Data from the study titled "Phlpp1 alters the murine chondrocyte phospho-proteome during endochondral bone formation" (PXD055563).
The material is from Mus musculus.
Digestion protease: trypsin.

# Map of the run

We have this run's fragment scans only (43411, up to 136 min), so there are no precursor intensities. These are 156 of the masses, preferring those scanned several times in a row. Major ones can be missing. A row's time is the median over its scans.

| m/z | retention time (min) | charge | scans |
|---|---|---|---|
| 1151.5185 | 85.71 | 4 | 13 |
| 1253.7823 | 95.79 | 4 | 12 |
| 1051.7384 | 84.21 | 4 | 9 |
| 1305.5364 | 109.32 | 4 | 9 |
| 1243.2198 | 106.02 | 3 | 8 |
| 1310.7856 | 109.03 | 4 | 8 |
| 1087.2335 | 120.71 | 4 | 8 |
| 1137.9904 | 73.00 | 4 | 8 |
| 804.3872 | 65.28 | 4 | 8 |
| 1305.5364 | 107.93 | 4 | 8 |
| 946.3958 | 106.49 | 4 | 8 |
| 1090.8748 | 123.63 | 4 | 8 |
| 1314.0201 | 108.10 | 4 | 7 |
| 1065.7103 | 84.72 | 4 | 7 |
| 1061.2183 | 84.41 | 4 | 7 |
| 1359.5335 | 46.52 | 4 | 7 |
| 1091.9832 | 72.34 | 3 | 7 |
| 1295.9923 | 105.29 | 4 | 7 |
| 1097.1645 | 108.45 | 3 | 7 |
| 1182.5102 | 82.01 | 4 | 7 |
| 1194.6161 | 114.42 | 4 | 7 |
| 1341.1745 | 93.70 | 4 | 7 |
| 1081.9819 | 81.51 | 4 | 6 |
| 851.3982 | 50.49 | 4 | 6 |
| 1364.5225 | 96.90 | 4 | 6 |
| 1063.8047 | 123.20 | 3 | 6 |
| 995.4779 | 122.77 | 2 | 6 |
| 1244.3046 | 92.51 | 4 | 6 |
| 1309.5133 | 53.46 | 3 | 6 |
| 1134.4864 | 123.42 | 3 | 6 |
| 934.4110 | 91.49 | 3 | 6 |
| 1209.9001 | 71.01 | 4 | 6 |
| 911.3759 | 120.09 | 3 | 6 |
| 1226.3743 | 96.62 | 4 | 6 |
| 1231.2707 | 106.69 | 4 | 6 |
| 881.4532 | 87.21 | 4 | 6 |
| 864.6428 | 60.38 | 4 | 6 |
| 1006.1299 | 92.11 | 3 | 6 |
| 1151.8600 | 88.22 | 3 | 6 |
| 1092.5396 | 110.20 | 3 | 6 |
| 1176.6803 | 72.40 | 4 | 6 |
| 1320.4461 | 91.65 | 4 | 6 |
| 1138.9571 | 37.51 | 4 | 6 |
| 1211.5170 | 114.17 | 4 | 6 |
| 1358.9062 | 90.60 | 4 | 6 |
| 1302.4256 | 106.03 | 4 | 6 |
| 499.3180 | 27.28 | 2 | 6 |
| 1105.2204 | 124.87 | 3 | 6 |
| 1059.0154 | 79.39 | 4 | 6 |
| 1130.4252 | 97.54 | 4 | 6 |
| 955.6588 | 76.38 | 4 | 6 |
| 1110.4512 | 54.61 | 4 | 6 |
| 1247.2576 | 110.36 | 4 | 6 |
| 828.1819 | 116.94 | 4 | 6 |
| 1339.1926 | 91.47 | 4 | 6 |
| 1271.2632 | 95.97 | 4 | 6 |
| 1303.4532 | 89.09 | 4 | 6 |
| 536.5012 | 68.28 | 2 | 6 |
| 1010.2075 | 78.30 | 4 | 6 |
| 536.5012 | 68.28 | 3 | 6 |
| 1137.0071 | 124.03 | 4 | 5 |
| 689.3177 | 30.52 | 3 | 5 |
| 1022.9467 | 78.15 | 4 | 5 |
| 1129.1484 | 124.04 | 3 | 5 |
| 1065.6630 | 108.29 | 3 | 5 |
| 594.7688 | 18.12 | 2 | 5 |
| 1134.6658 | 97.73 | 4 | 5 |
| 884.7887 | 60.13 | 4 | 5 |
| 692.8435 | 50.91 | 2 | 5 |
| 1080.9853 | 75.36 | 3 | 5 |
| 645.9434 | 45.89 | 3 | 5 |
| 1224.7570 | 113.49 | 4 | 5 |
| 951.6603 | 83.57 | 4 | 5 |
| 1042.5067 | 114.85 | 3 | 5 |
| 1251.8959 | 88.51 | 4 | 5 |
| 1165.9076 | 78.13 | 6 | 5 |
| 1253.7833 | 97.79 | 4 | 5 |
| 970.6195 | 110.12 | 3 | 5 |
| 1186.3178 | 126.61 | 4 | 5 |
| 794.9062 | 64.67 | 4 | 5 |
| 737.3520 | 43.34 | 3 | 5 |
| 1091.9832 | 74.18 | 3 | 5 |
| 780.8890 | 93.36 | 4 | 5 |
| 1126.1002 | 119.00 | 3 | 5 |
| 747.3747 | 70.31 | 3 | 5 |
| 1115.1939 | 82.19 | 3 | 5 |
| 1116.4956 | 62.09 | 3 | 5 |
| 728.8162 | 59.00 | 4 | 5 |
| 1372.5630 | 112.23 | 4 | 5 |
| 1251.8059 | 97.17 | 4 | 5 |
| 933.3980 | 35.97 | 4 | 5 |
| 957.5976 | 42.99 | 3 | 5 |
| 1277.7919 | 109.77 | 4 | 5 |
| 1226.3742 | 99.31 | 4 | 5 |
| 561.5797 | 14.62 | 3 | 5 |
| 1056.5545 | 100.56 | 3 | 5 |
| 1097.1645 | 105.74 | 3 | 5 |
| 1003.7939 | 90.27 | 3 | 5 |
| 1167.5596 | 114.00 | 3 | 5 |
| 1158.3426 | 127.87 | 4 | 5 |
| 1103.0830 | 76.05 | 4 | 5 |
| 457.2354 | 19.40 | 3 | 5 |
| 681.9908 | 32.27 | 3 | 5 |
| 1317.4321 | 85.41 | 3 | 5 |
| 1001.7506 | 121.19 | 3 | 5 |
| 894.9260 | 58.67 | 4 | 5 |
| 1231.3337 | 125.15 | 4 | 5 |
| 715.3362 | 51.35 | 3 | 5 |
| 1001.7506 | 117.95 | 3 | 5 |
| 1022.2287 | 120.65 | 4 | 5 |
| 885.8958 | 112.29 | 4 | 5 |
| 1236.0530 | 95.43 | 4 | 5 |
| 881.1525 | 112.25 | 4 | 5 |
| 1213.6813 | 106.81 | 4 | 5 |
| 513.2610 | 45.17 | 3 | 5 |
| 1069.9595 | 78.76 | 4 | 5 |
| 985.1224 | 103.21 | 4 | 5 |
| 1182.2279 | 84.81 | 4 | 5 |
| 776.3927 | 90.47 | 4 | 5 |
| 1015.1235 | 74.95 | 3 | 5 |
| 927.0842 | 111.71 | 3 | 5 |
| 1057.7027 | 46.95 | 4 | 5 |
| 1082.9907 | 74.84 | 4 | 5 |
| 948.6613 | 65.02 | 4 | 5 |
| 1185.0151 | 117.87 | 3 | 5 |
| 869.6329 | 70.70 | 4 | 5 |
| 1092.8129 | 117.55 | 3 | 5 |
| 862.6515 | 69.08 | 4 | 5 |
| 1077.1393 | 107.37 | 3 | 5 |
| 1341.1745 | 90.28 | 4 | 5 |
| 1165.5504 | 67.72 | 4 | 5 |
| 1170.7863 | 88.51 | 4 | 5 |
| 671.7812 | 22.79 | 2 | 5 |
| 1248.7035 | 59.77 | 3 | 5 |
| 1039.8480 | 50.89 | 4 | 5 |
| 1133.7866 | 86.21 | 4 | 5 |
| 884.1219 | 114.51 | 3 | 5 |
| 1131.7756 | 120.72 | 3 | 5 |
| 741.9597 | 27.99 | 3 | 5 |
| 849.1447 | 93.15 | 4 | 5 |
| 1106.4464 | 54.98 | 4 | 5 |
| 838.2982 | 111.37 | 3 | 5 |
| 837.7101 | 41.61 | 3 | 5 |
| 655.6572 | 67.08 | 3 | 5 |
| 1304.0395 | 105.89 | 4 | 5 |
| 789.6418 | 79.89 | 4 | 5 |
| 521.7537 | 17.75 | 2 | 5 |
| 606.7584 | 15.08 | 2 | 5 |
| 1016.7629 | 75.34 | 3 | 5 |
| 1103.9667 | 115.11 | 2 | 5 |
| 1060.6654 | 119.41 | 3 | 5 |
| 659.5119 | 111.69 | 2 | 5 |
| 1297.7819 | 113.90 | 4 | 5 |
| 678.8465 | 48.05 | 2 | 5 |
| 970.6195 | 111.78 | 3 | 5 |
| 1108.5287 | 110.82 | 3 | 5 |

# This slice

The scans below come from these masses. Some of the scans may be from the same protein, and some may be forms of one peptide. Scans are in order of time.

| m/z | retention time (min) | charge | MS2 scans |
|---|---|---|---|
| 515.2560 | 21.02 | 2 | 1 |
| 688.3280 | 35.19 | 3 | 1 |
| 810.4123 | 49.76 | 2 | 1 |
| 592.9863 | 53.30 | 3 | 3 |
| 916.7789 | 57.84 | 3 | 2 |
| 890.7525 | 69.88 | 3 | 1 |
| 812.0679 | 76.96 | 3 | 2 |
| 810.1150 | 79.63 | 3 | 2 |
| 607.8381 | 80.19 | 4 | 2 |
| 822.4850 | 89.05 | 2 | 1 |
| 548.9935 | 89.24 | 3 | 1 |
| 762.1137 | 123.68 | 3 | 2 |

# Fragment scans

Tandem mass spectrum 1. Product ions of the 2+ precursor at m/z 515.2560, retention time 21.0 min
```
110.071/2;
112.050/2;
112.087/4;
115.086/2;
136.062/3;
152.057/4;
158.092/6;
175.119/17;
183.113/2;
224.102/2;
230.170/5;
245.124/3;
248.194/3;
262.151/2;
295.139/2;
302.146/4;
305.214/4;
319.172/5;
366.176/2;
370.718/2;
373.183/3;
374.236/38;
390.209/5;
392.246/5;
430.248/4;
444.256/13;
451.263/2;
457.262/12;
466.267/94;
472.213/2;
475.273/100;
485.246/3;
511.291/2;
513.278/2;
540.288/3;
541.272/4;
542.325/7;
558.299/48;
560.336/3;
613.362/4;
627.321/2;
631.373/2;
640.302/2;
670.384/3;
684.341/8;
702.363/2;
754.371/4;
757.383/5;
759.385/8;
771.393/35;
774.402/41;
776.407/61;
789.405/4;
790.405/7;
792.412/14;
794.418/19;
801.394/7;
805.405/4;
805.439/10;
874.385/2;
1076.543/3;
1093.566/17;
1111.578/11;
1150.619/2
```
Ranked matches: {"[+304.2071]-S[+79.9663]PAAGSR": "99%"}
Peak annotations: 112.087 R-NH3 immonium | 158.092 y1-NH3+ | 175.119 y1+ | 245.124 y2-NH3+ | 262.151 y2+ | 302.146 y3-NH3+ | 305.214 whole tag | 319.172 y3+ | 373.183 y4-NH3+ | 390.209 y4+ | 466.267 precursor-H3PO4++ | 472.213 b1+ | 540.288 y6-H2O+ | 541.272 a2+ | 542.325 b3-H3PO4+ | 558.299 y6+ | 613.362 b4-H3PO4+ | 640.302 b3+ | 670.384 b5-H3PO4+

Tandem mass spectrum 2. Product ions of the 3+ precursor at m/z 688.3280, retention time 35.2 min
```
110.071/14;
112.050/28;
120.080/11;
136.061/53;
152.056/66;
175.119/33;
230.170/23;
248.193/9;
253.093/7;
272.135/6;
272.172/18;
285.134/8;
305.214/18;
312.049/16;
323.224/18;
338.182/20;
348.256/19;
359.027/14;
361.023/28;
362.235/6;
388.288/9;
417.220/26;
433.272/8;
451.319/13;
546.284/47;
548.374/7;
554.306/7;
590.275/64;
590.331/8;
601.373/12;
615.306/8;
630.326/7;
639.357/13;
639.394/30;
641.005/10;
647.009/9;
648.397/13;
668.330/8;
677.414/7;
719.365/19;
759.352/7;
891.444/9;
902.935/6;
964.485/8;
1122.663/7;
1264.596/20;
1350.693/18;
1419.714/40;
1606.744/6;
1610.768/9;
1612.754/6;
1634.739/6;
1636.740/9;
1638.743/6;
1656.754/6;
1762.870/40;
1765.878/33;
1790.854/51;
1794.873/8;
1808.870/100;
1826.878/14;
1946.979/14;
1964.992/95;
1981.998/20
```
Ranked matches: not identified

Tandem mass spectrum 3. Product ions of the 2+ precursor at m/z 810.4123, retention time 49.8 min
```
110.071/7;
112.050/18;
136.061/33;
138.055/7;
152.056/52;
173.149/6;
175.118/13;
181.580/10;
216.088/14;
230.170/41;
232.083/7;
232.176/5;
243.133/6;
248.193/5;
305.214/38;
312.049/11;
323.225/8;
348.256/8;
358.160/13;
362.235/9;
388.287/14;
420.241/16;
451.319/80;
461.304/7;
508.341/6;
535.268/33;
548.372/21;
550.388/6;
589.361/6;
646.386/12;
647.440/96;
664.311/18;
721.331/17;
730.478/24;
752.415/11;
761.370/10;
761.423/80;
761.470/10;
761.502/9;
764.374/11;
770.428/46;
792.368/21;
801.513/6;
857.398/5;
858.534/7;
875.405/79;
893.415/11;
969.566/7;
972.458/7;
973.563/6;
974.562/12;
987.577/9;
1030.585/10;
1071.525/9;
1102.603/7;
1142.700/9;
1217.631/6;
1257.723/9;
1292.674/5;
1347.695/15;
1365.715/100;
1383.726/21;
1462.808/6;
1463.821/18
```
Ranked matches: {"[+304.2071]-DDEGAT[+79.9663]PVK[+304.2071]": "99%"}
Peak annotations: 305.214 whole tag | 420.241 b1+ | 451.319 y1+ | 535.268 b2+ | 550.388 y2+ | 647.440 y3+ | 664.311 b3+ | 721.331 b4+ | 730.478 y4-H3PO4+ | 761.423 precursor-H3PO4++ | 764.374 a5+ | 792.368 b5+ | 801.513 y5-H3PO4+ | 858.534 y6-H3PO4+ | 875.405 b6-H3PO4+ | 972.458 b7-H3PO4+ | 987.577 y7-H3PO4+ | 1071.525 b8-H3PO4+ | 1102.603 y8-H3PO4+

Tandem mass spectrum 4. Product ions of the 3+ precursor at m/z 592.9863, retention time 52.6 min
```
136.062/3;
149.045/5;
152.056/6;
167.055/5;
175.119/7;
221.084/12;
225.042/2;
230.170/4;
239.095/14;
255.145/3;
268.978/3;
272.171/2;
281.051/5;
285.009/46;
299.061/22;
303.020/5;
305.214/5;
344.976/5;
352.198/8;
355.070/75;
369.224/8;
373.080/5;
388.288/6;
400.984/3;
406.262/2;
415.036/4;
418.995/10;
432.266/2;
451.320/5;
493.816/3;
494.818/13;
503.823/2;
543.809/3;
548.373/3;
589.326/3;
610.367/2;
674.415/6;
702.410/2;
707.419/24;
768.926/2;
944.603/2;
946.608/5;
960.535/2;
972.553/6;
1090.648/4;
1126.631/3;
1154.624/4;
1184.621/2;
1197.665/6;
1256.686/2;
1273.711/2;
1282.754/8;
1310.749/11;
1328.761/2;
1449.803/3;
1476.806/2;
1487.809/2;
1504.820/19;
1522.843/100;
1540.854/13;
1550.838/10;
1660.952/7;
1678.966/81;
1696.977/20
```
Ranked matches: {"[+304.2071]-TNS[+79.9663]LNRPGALPPR": "90%"}
Peak annotations: 175.119 y1+ | 255.145 y2-NH3+ | 272.171 y2+ | 305.214 whole tag | 352.198 y3-NH3+ | 369.224 y3+ | 406.262 b1+ | 432.266 y8++ | 589.326 b3-H3PO4+ | 610.367 y6+ | 702.410 b4-H3PO4+ | 707.419 y7+ | 960.535 y9-NH3+ | 972.553 b6-H3PO4+ | 1090.648 y10+ | 1126.631 b8-H3PO4+ | 1197.665 b9-H3PO4+ | 1273.711 y12-H3PO4+ | 1310.749 b10-H3PO4+

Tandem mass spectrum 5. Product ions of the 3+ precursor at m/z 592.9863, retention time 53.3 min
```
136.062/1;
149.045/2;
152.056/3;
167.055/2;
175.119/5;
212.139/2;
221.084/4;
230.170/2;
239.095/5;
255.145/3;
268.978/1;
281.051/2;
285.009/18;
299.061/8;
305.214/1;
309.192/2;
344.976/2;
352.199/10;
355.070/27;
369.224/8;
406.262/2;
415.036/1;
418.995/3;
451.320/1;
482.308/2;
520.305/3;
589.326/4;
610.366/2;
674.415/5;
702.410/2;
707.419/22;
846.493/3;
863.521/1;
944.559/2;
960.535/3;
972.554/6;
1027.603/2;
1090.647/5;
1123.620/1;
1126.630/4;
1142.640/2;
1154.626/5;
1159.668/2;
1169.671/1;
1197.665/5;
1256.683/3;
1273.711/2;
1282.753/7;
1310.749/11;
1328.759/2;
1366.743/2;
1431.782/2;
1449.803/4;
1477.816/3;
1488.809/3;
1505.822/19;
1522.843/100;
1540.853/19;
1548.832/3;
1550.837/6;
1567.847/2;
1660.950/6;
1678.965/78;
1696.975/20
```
Same precursor as scan 4. Shared peaks include scan 4's b1+, y1+, y3+, y6+, y7+ and y10+.
Ranked matches: {"[+304.2071]-TNS[+79.9663]LNRPGALPPR": "99%"}
Peak annotations: 175.119 y1+ | 255.145 y2-NH3+ | 305.214 whole tag | 352.199 y3-NH3+ | 369.224 y3+ | 406.262 b1+ | 482.308 y4+ | 520.305 b2+ | 589.326 b3-H3PO4+ | 610.366 y6+ | 702.410 b4-H3PO4+ | 707.419 y7+ | 846.493 y8-NH3+ | 863.521 y8+ | 960.535 y9-NH3+ | 972.554 b6-H3PO4+ | 1090.647 y10+ | 1126.630 b8-H3PO4+ | 1159.668 y11-H3PO4+ | 1197.665 b9-H3PO4+ | 1273.711 y12-H3PO4+ | 1310.749 b10-H3PO4+

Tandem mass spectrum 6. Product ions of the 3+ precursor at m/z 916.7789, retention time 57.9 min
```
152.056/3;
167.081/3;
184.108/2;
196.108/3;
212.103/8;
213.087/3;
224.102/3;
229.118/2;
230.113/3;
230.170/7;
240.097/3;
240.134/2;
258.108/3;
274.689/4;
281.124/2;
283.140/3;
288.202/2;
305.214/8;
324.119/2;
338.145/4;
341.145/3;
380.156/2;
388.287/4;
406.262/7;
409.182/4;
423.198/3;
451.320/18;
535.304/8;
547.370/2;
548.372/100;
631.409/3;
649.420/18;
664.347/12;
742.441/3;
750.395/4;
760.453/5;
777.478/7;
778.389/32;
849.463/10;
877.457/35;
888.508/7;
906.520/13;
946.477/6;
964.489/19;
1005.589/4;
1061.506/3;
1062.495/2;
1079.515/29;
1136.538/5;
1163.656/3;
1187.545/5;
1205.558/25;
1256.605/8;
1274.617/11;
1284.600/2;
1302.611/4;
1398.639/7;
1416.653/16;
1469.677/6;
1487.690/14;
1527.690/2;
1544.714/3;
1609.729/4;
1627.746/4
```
Ranked matches: {"[+304.2071]-TEENVSDGS[+79.9663]PNAGTVEQTPK[+304.2071]": "99%"}
Peak annotations: 184.108 internal-PN-CO | 212.103 internal-PN | 229.118 internal-VE | 230.113 internal-QT | 240.097 internal-EQ-H2O | 258.108 internal-EQ | 274.689 y2++ | 283.140 internal-PNA | 305.214 whole tag | 406.262 b1+ | 451.320 y1+ | 535.304 b2+ | 548.372 y2+ | 631.409 y3-H2O+ | 649.420 y3+ | 664.347 b3+ | 750.395 a4+ | 760.453 y4-NH3+ | 777.478 y4+ | 778.389 b4+ | 849.463 a5+ | 877.457 b5+ | 888.508 y5-H2O+ | 906.520 y5+ | 946.477 b6-H2O+ | 964.489 b6+ | 1005.589 y6+ | 1061.506 b7-H2O+ | 1062.495 b7-NH3+ | 1079.515 b7+ | 1136.538 b8+ | 1163.656 y8+ | 1205.558 b9-H3PO4+ | 1302.611 b10-H3PO4+ | 1416.653 b11-H3PO4+ | 1487.690 b12-H3PO4+ | 1544.714 b13-H3PO4+

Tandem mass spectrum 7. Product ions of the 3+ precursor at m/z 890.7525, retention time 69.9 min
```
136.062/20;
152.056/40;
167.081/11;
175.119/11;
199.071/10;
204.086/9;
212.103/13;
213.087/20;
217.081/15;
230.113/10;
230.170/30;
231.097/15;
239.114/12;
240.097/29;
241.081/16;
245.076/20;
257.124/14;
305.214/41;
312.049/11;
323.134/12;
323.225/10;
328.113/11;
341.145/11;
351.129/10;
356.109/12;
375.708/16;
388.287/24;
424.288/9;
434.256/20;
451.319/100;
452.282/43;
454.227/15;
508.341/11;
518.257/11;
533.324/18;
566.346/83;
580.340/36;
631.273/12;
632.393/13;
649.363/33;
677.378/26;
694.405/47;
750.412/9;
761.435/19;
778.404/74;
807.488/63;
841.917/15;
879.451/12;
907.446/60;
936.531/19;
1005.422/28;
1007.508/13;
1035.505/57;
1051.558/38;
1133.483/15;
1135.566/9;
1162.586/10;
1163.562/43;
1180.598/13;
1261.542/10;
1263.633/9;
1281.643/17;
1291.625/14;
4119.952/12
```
Ranked matches: {"[+304.2071]-FQS[+79.9663]EEQQQTEDELQDK[+304.2071]": "99%"}
Peak annotations: 212.103 internal-QT-H2O | 213.087 internal-TE-H2O | 217.081 internal-ED-CO | 230.113 internal-QT | 231.097 internal-TE | 245.076 internal-ED | 257.124 internal-QQ | 305.214 whole tag | 424.288 a1+ | 451.319 y1+ | 452.282 b1+ | 566.346 y2+ | 580.340 b2+ | 649.363 b3-H3PO4+ | 677.378 y3-NH3+ | 694.405 y3+ | 778.404 b4-H3PO4+ | 807.488 y4+ | 907.446 b5-H3PO4+ | 936.531 y5+ | 1005.422 b5+ | 1035.505 b6-H3PO4+ | 1051.558 y6+ | 1133.483 b6+ | 1162.586 y7-H2O+ | 1163.562 b7-H3PO4+ | 1180.598 y7+ | 1261.542 b7+ | 1263.633 y8-H2O+ | 1281.643 y8+ | 1291.625 b8-H3PO4+

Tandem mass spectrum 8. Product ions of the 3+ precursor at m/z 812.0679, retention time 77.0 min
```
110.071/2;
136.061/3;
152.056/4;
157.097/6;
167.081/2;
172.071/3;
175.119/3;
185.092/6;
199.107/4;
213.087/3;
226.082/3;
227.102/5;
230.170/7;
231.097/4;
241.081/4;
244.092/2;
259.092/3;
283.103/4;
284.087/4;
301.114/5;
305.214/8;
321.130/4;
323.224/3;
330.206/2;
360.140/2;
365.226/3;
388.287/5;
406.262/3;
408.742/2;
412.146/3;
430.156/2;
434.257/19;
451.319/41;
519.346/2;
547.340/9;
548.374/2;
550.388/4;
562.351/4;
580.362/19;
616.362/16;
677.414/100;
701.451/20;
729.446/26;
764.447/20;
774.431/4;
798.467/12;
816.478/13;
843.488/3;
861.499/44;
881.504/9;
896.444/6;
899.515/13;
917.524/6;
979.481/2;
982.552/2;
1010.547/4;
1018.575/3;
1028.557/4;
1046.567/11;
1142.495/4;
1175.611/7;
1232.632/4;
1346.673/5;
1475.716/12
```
Ranked matches: {"[+304.2071]-ELS[+79.9663]LSTEEGNEPSPEK[+304.2071]": "98%"}
Peak annotations: 157.097 internal-PS-CO | 167.081 internal-PS-H2O | 172.071 internal-GN | 185.092 internal-PS | 199.107 internal-EP-CO | 213.087 internal-TE-H2O | 226.082 internal-NE-H2O | 227.102 internal-EP | 231.097 internal-TE | 241.081 internal-EE-H2O | 244.092 internal-NE | 259.092 internal-EE | 283.103 internal-EGN-H2O | 301.114 internal-EGN | 305.214 whole tag | 330.206 y3-H2O++ | 360.140 internal-TEE | 406.262 a1+ | 430.156 internal-EEGN | 434.257 b1+ | 451.319 y1+ | 519.346 a2+ | 547.340 b2+ | 562.351 y2-H2O+ | 580.362 y2+ | 616.362 b3-H3PO4+ | 677.414 y3+ | 729.446 b4-H3PO4+ | 764.447 y4+ | 816.478 b5-H3PO4+ | 843.488 y5-H2O+ | 861.499 y5+ | 896.444 b5-H2O+ | 917.524 b6-H3PO4+ | 1046.567 b7-H3PO4+ | 1175.611 b8-H3PO4+ | 1232.632 b9-H3PO4+ | 1346.673 b10-H3PO4+ | 1475.716 b11-H3PO4+

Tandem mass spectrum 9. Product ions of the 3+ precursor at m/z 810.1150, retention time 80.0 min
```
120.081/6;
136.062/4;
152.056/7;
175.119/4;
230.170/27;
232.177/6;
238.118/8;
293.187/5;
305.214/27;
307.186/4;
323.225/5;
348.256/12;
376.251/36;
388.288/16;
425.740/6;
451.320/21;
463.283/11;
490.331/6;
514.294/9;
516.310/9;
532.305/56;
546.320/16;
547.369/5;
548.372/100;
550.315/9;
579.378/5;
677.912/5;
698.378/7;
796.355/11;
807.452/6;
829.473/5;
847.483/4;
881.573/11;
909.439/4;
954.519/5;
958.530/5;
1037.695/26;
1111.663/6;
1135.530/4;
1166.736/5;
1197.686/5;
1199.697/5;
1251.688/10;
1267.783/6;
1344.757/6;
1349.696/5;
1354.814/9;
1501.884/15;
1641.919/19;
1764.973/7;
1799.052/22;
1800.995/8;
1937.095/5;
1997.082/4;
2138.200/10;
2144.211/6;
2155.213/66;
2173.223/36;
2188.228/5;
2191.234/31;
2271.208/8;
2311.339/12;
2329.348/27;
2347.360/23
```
Ranked matches: {"[+304.2071]-ASS[+79.9663]PSLFSTEGK[+304.2071]PK[+304.2071]": "95%"}
Peak annotations: 120.081 F immonium | 305.214 whole tag | 348.256 a1+ | 376.251 b1+ | 451.320 y1+ | 463.283 b2+ | 532.305 b3-H3PO4+ | 548.372 y2+ | 677.912 y7++ | 796.355 b5-H2O+ | 829.473 b6-H3PO4+ | 909.439 b6-H2O+ | 1037.695 y4+ | 1166.736 y5+ | 1267.783 y6+ | 1354.814 y7+ | 1501.884 y8+ | 1799.052 y11+

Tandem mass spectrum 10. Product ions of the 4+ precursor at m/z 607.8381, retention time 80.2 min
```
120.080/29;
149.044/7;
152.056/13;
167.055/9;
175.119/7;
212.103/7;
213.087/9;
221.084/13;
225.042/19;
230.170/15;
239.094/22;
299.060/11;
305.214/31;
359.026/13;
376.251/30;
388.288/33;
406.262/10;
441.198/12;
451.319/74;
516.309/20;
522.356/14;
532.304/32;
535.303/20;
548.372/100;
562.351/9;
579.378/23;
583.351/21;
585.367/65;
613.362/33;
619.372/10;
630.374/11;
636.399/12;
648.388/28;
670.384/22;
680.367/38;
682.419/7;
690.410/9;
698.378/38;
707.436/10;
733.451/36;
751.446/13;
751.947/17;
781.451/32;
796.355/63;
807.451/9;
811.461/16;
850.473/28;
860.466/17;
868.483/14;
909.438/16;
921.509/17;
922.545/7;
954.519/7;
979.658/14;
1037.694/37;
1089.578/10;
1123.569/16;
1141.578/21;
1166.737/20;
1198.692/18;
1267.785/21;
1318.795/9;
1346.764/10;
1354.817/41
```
Same neutral mass as scan 9, in a different charge state and at about the same time. The peaks in common include scan 9's b1+, y1+, y2+, y4+, y5+, y6+ and y7+.
Ranked matches: {"[+304.2071]-ASS[+79.9663]PSLFSTEGK[+304.2071]PK[+304.2071]": "80%", "[+304.2071]-AS[+79.9663]SPSLFSTEGK[+304.2071]PK[+304.2071]": "20%"}
Too few site-determining ions to place the modification firmly.
Peak annotations (best match): 120.080 F immonium | 305.214 whole tag | 376.251 b1+ | 451.319 y1+ | 532.304 b3-H3PO4+ | 548.372 y2+ | 619.372 internal-EGK[+304.2071] | 751.446 y8++ | 751.947 y8++ iso1 | 796.355 b5-H2O+ | 909.438 b6-H2O+ | 1037.694 y4+ | 1166.737 y5+ | 1267.785 y6+ | 1354.817 y7+
Another precursor seems to contribute: [+304.2071]-ETIPDIDPNAK[+304.2071], charge 3, m/z 607.68; its peaks: 522.356 y2+ | 535.303 b2+ | 636.399 y3+ | 648.388 b3+ | 733.451 y4+ | 860.466 b5+

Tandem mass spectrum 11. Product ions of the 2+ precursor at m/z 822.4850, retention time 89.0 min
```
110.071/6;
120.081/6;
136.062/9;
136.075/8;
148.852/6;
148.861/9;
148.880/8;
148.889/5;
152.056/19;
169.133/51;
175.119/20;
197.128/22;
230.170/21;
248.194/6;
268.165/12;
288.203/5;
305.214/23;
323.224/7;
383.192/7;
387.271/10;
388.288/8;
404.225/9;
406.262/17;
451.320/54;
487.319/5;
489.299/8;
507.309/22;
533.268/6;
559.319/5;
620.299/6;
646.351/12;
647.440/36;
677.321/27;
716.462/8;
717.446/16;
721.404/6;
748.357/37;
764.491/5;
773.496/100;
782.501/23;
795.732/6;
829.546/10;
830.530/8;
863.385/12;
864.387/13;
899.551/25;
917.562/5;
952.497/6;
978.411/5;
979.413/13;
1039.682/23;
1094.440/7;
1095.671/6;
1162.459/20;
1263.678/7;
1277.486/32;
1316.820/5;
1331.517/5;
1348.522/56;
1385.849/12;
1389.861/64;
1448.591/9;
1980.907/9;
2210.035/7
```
Ranked matches: {"[+304.2071]-TTPLLS[+79.9663]PVK[+304.2071]": "99%"}
Peak annotations: 305.214 whole tag | 406.262 b1+ | 451.320 y1+ | 489.299 b2-H2O+ | 507.309 b2+ | 647.440 y3+ | 716.462 y4-H3PO4+ | 717.446 b4+ | 773.496 precursor-H3PO4++ | 829.546 y5-H3PO4+ | 830.530 b5+ | 899.551 b6-H3PO4+ | 1039.682 y7-H3PO4+ | 1095.671 b8-H3PO4+

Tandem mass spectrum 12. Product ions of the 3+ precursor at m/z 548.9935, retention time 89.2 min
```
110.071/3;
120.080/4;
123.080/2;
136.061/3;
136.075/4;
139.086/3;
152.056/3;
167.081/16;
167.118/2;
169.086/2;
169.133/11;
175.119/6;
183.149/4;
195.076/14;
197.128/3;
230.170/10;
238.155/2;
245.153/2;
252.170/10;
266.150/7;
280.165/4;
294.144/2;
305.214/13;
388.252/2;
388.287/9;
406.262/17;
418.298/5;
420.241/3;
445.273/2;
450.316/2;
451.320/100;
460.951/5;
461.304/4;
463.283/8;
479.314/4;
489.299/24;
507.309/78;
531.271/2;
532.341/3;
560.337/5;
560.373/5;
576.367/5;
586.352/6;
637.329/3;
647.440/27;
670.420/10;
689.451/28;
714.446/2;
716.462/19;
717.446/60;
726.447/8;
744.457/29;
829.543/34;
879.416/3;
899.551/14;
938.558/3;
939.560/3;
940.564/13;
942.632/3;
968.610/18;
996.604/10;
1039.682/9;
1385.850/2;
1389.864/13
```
Ranked matches: {"[+304.2071]-TTPLLS[+79.9663]PVK[+304.2071] as its M+1 isotope": "99%"}
Peak annotations: 169.133 internal-PV-CO | 197.128 internal-PV | 305.214 whole tag | 406.262 b1+ | 451.320 y1+ | 479.314 a2+ | 489.299 b2-H2O+ | 507.309 b2+ | 576.367 a3+ | 586.352 b3-H2O+ | 647.440 y3+ | 689.451 a4+ | 716.462 y4-H3PO4+ | 717.446 b4+ | 829.543 y5-H3PO4+ | 899.551 b6-H3PO4+ | 942.632 y6-H3PO4+ | 996.604 b7-H3PO4+ | 1039.682 y7-H3PO4+

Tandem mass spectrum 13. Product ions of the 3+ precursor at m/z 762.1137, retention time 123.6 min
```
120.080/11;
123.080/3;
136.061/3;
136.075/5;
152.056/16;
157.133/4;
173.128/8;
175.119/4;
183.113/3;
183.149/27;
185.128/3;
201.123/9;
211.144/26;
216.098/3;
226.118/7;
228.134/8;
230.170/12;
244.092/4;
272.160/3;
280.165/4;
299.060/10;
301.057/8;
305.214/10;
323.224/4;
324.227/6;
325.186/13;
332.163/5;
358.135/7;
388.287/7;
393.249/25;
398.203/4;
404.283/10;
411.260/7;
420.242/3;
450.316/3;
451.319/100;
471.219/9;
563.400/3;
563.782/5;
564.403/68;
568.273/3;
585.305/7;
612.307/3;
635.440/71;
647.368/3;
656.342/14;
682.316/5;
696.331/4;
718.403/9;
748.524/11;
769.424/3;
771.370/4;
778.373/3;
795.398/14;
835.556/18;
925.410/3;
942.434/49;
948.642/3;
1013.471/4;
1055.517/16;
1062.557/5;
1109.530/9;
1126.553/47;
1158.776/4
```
Ranked matches: {"INQDPQVM[+15.9949]LAPLISIALK[+304.2071]": "99%"}
Peak annotations: 157.133 internal-LA-CO | 173.128 internal-IS-CO | 183.113 internal-IS-H2O | 183.149 internal-PL-CO | 185.128 internal-LA | 201.123 internal-IS | 211.144 internal-PL | 216.098 internal-QD-CO | 226.118 internal-PQ | 228.134 b2+ | 244.092 internal-QD | 272.160 internal-SIA | 305.214 whole tag | 324.227 internal-PLI | 325.186 internal-PQV | 332.163 internal-M[+15.9949]LA | 358.135 internal-NQD | 411.260 internal-PLIS | 451.319 y1+ | 471.219 b4+ | 564.403 y2+ | 568.273 b5+ | 585.305 internal-PQVM[+15.9949]L | 635.440 y3+ | 656.342 internal-PQVM[+15.9949]LA | 696.331 b6+ | 748.524 y4+ | 778.373 b7-NH3+ | 795.398 b7+ | 835.556 y5+ | 925.410 b8-NH3+ | 942.434 b8+ | 948.642 y6+ | 1055.517 b9+ | 1062.557 b10-CH4SO+ | 1109.530 b10-NH3+ | 1126.553 b10+ | 1158.776 y8+

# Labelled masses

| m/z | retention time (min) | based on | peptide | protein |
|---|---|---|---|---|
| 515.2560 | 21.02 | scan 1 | [+304.2071]-S[+79.9663]PAAGSR | Nfib |
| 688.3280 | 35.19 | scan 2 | unassigned | - |
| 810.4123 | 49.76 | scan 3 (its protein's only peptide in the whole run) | [+304.2071]-DDEGAT[+79.9663]PVK[+304.2071] | Usp34 (rests on one peptide) |
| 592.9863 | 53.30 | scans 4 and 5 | [+304.2071]-TNS[+79.9663]LNRPGALPPR | Sh3kbp1 |
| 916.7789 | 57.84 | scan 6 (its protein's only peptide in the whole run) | [+304.2071]-TEENVSDGS[+79.9663]PNAGTVEQTPK[+304.2071] | Cdkn1b (rests on one peptide) |
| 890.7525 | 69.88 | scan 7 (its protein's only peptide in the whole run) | [+304.2071]-FQS[+79.9663]EEQQQTEDELQDK[+304.2071] | CSN2 of Bos taurus, a contaminant (rests on one peptide) |
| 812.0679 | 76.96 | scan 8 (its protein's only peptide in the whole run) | [+304.2071]-ELS[+79.9663]LSTEEGNEPSPEK[+304.2071] | Hivep2 (rests on one peptide) |
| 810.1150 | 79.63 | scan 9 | [+304.2071]-ASS[+79.9663]PSLFSTEGK[+304.2071]PK[+304.2071] | Sh3kbp1 |
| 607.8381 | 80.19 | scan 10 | [+304.2071]-ASS[+79.9663]PSLFSTEGK[+304.2071]PK[+304.2071] (site uncertain) | Sh3kbp1 |
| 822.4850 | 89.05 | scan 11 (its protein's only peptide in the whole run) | [+304.2071]-TTPLLS[+79.9663]PVK[+304.2071] | Ankle2 (rests on one peptide) |
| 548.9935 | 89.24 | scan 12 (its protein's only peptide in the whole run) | [+304.2071]-TTPLLS[+79.9663]PVK[+304.2071] as its M+1 isotope | Ankle2 (rests on one peptide) |
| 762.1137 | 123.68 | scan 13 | INQDPQVM[+15.9949]LAPLISIALK[+304.2071] | Pgm1 |

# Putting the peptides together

- Scans 4, 5, 9 and 10: 2 peptides of SH3 domain-containing kinase-binding protein 1 (Sh3kbp1, Q8R550). These scans cover residues 452-464 and 629-642 of its 709 residues.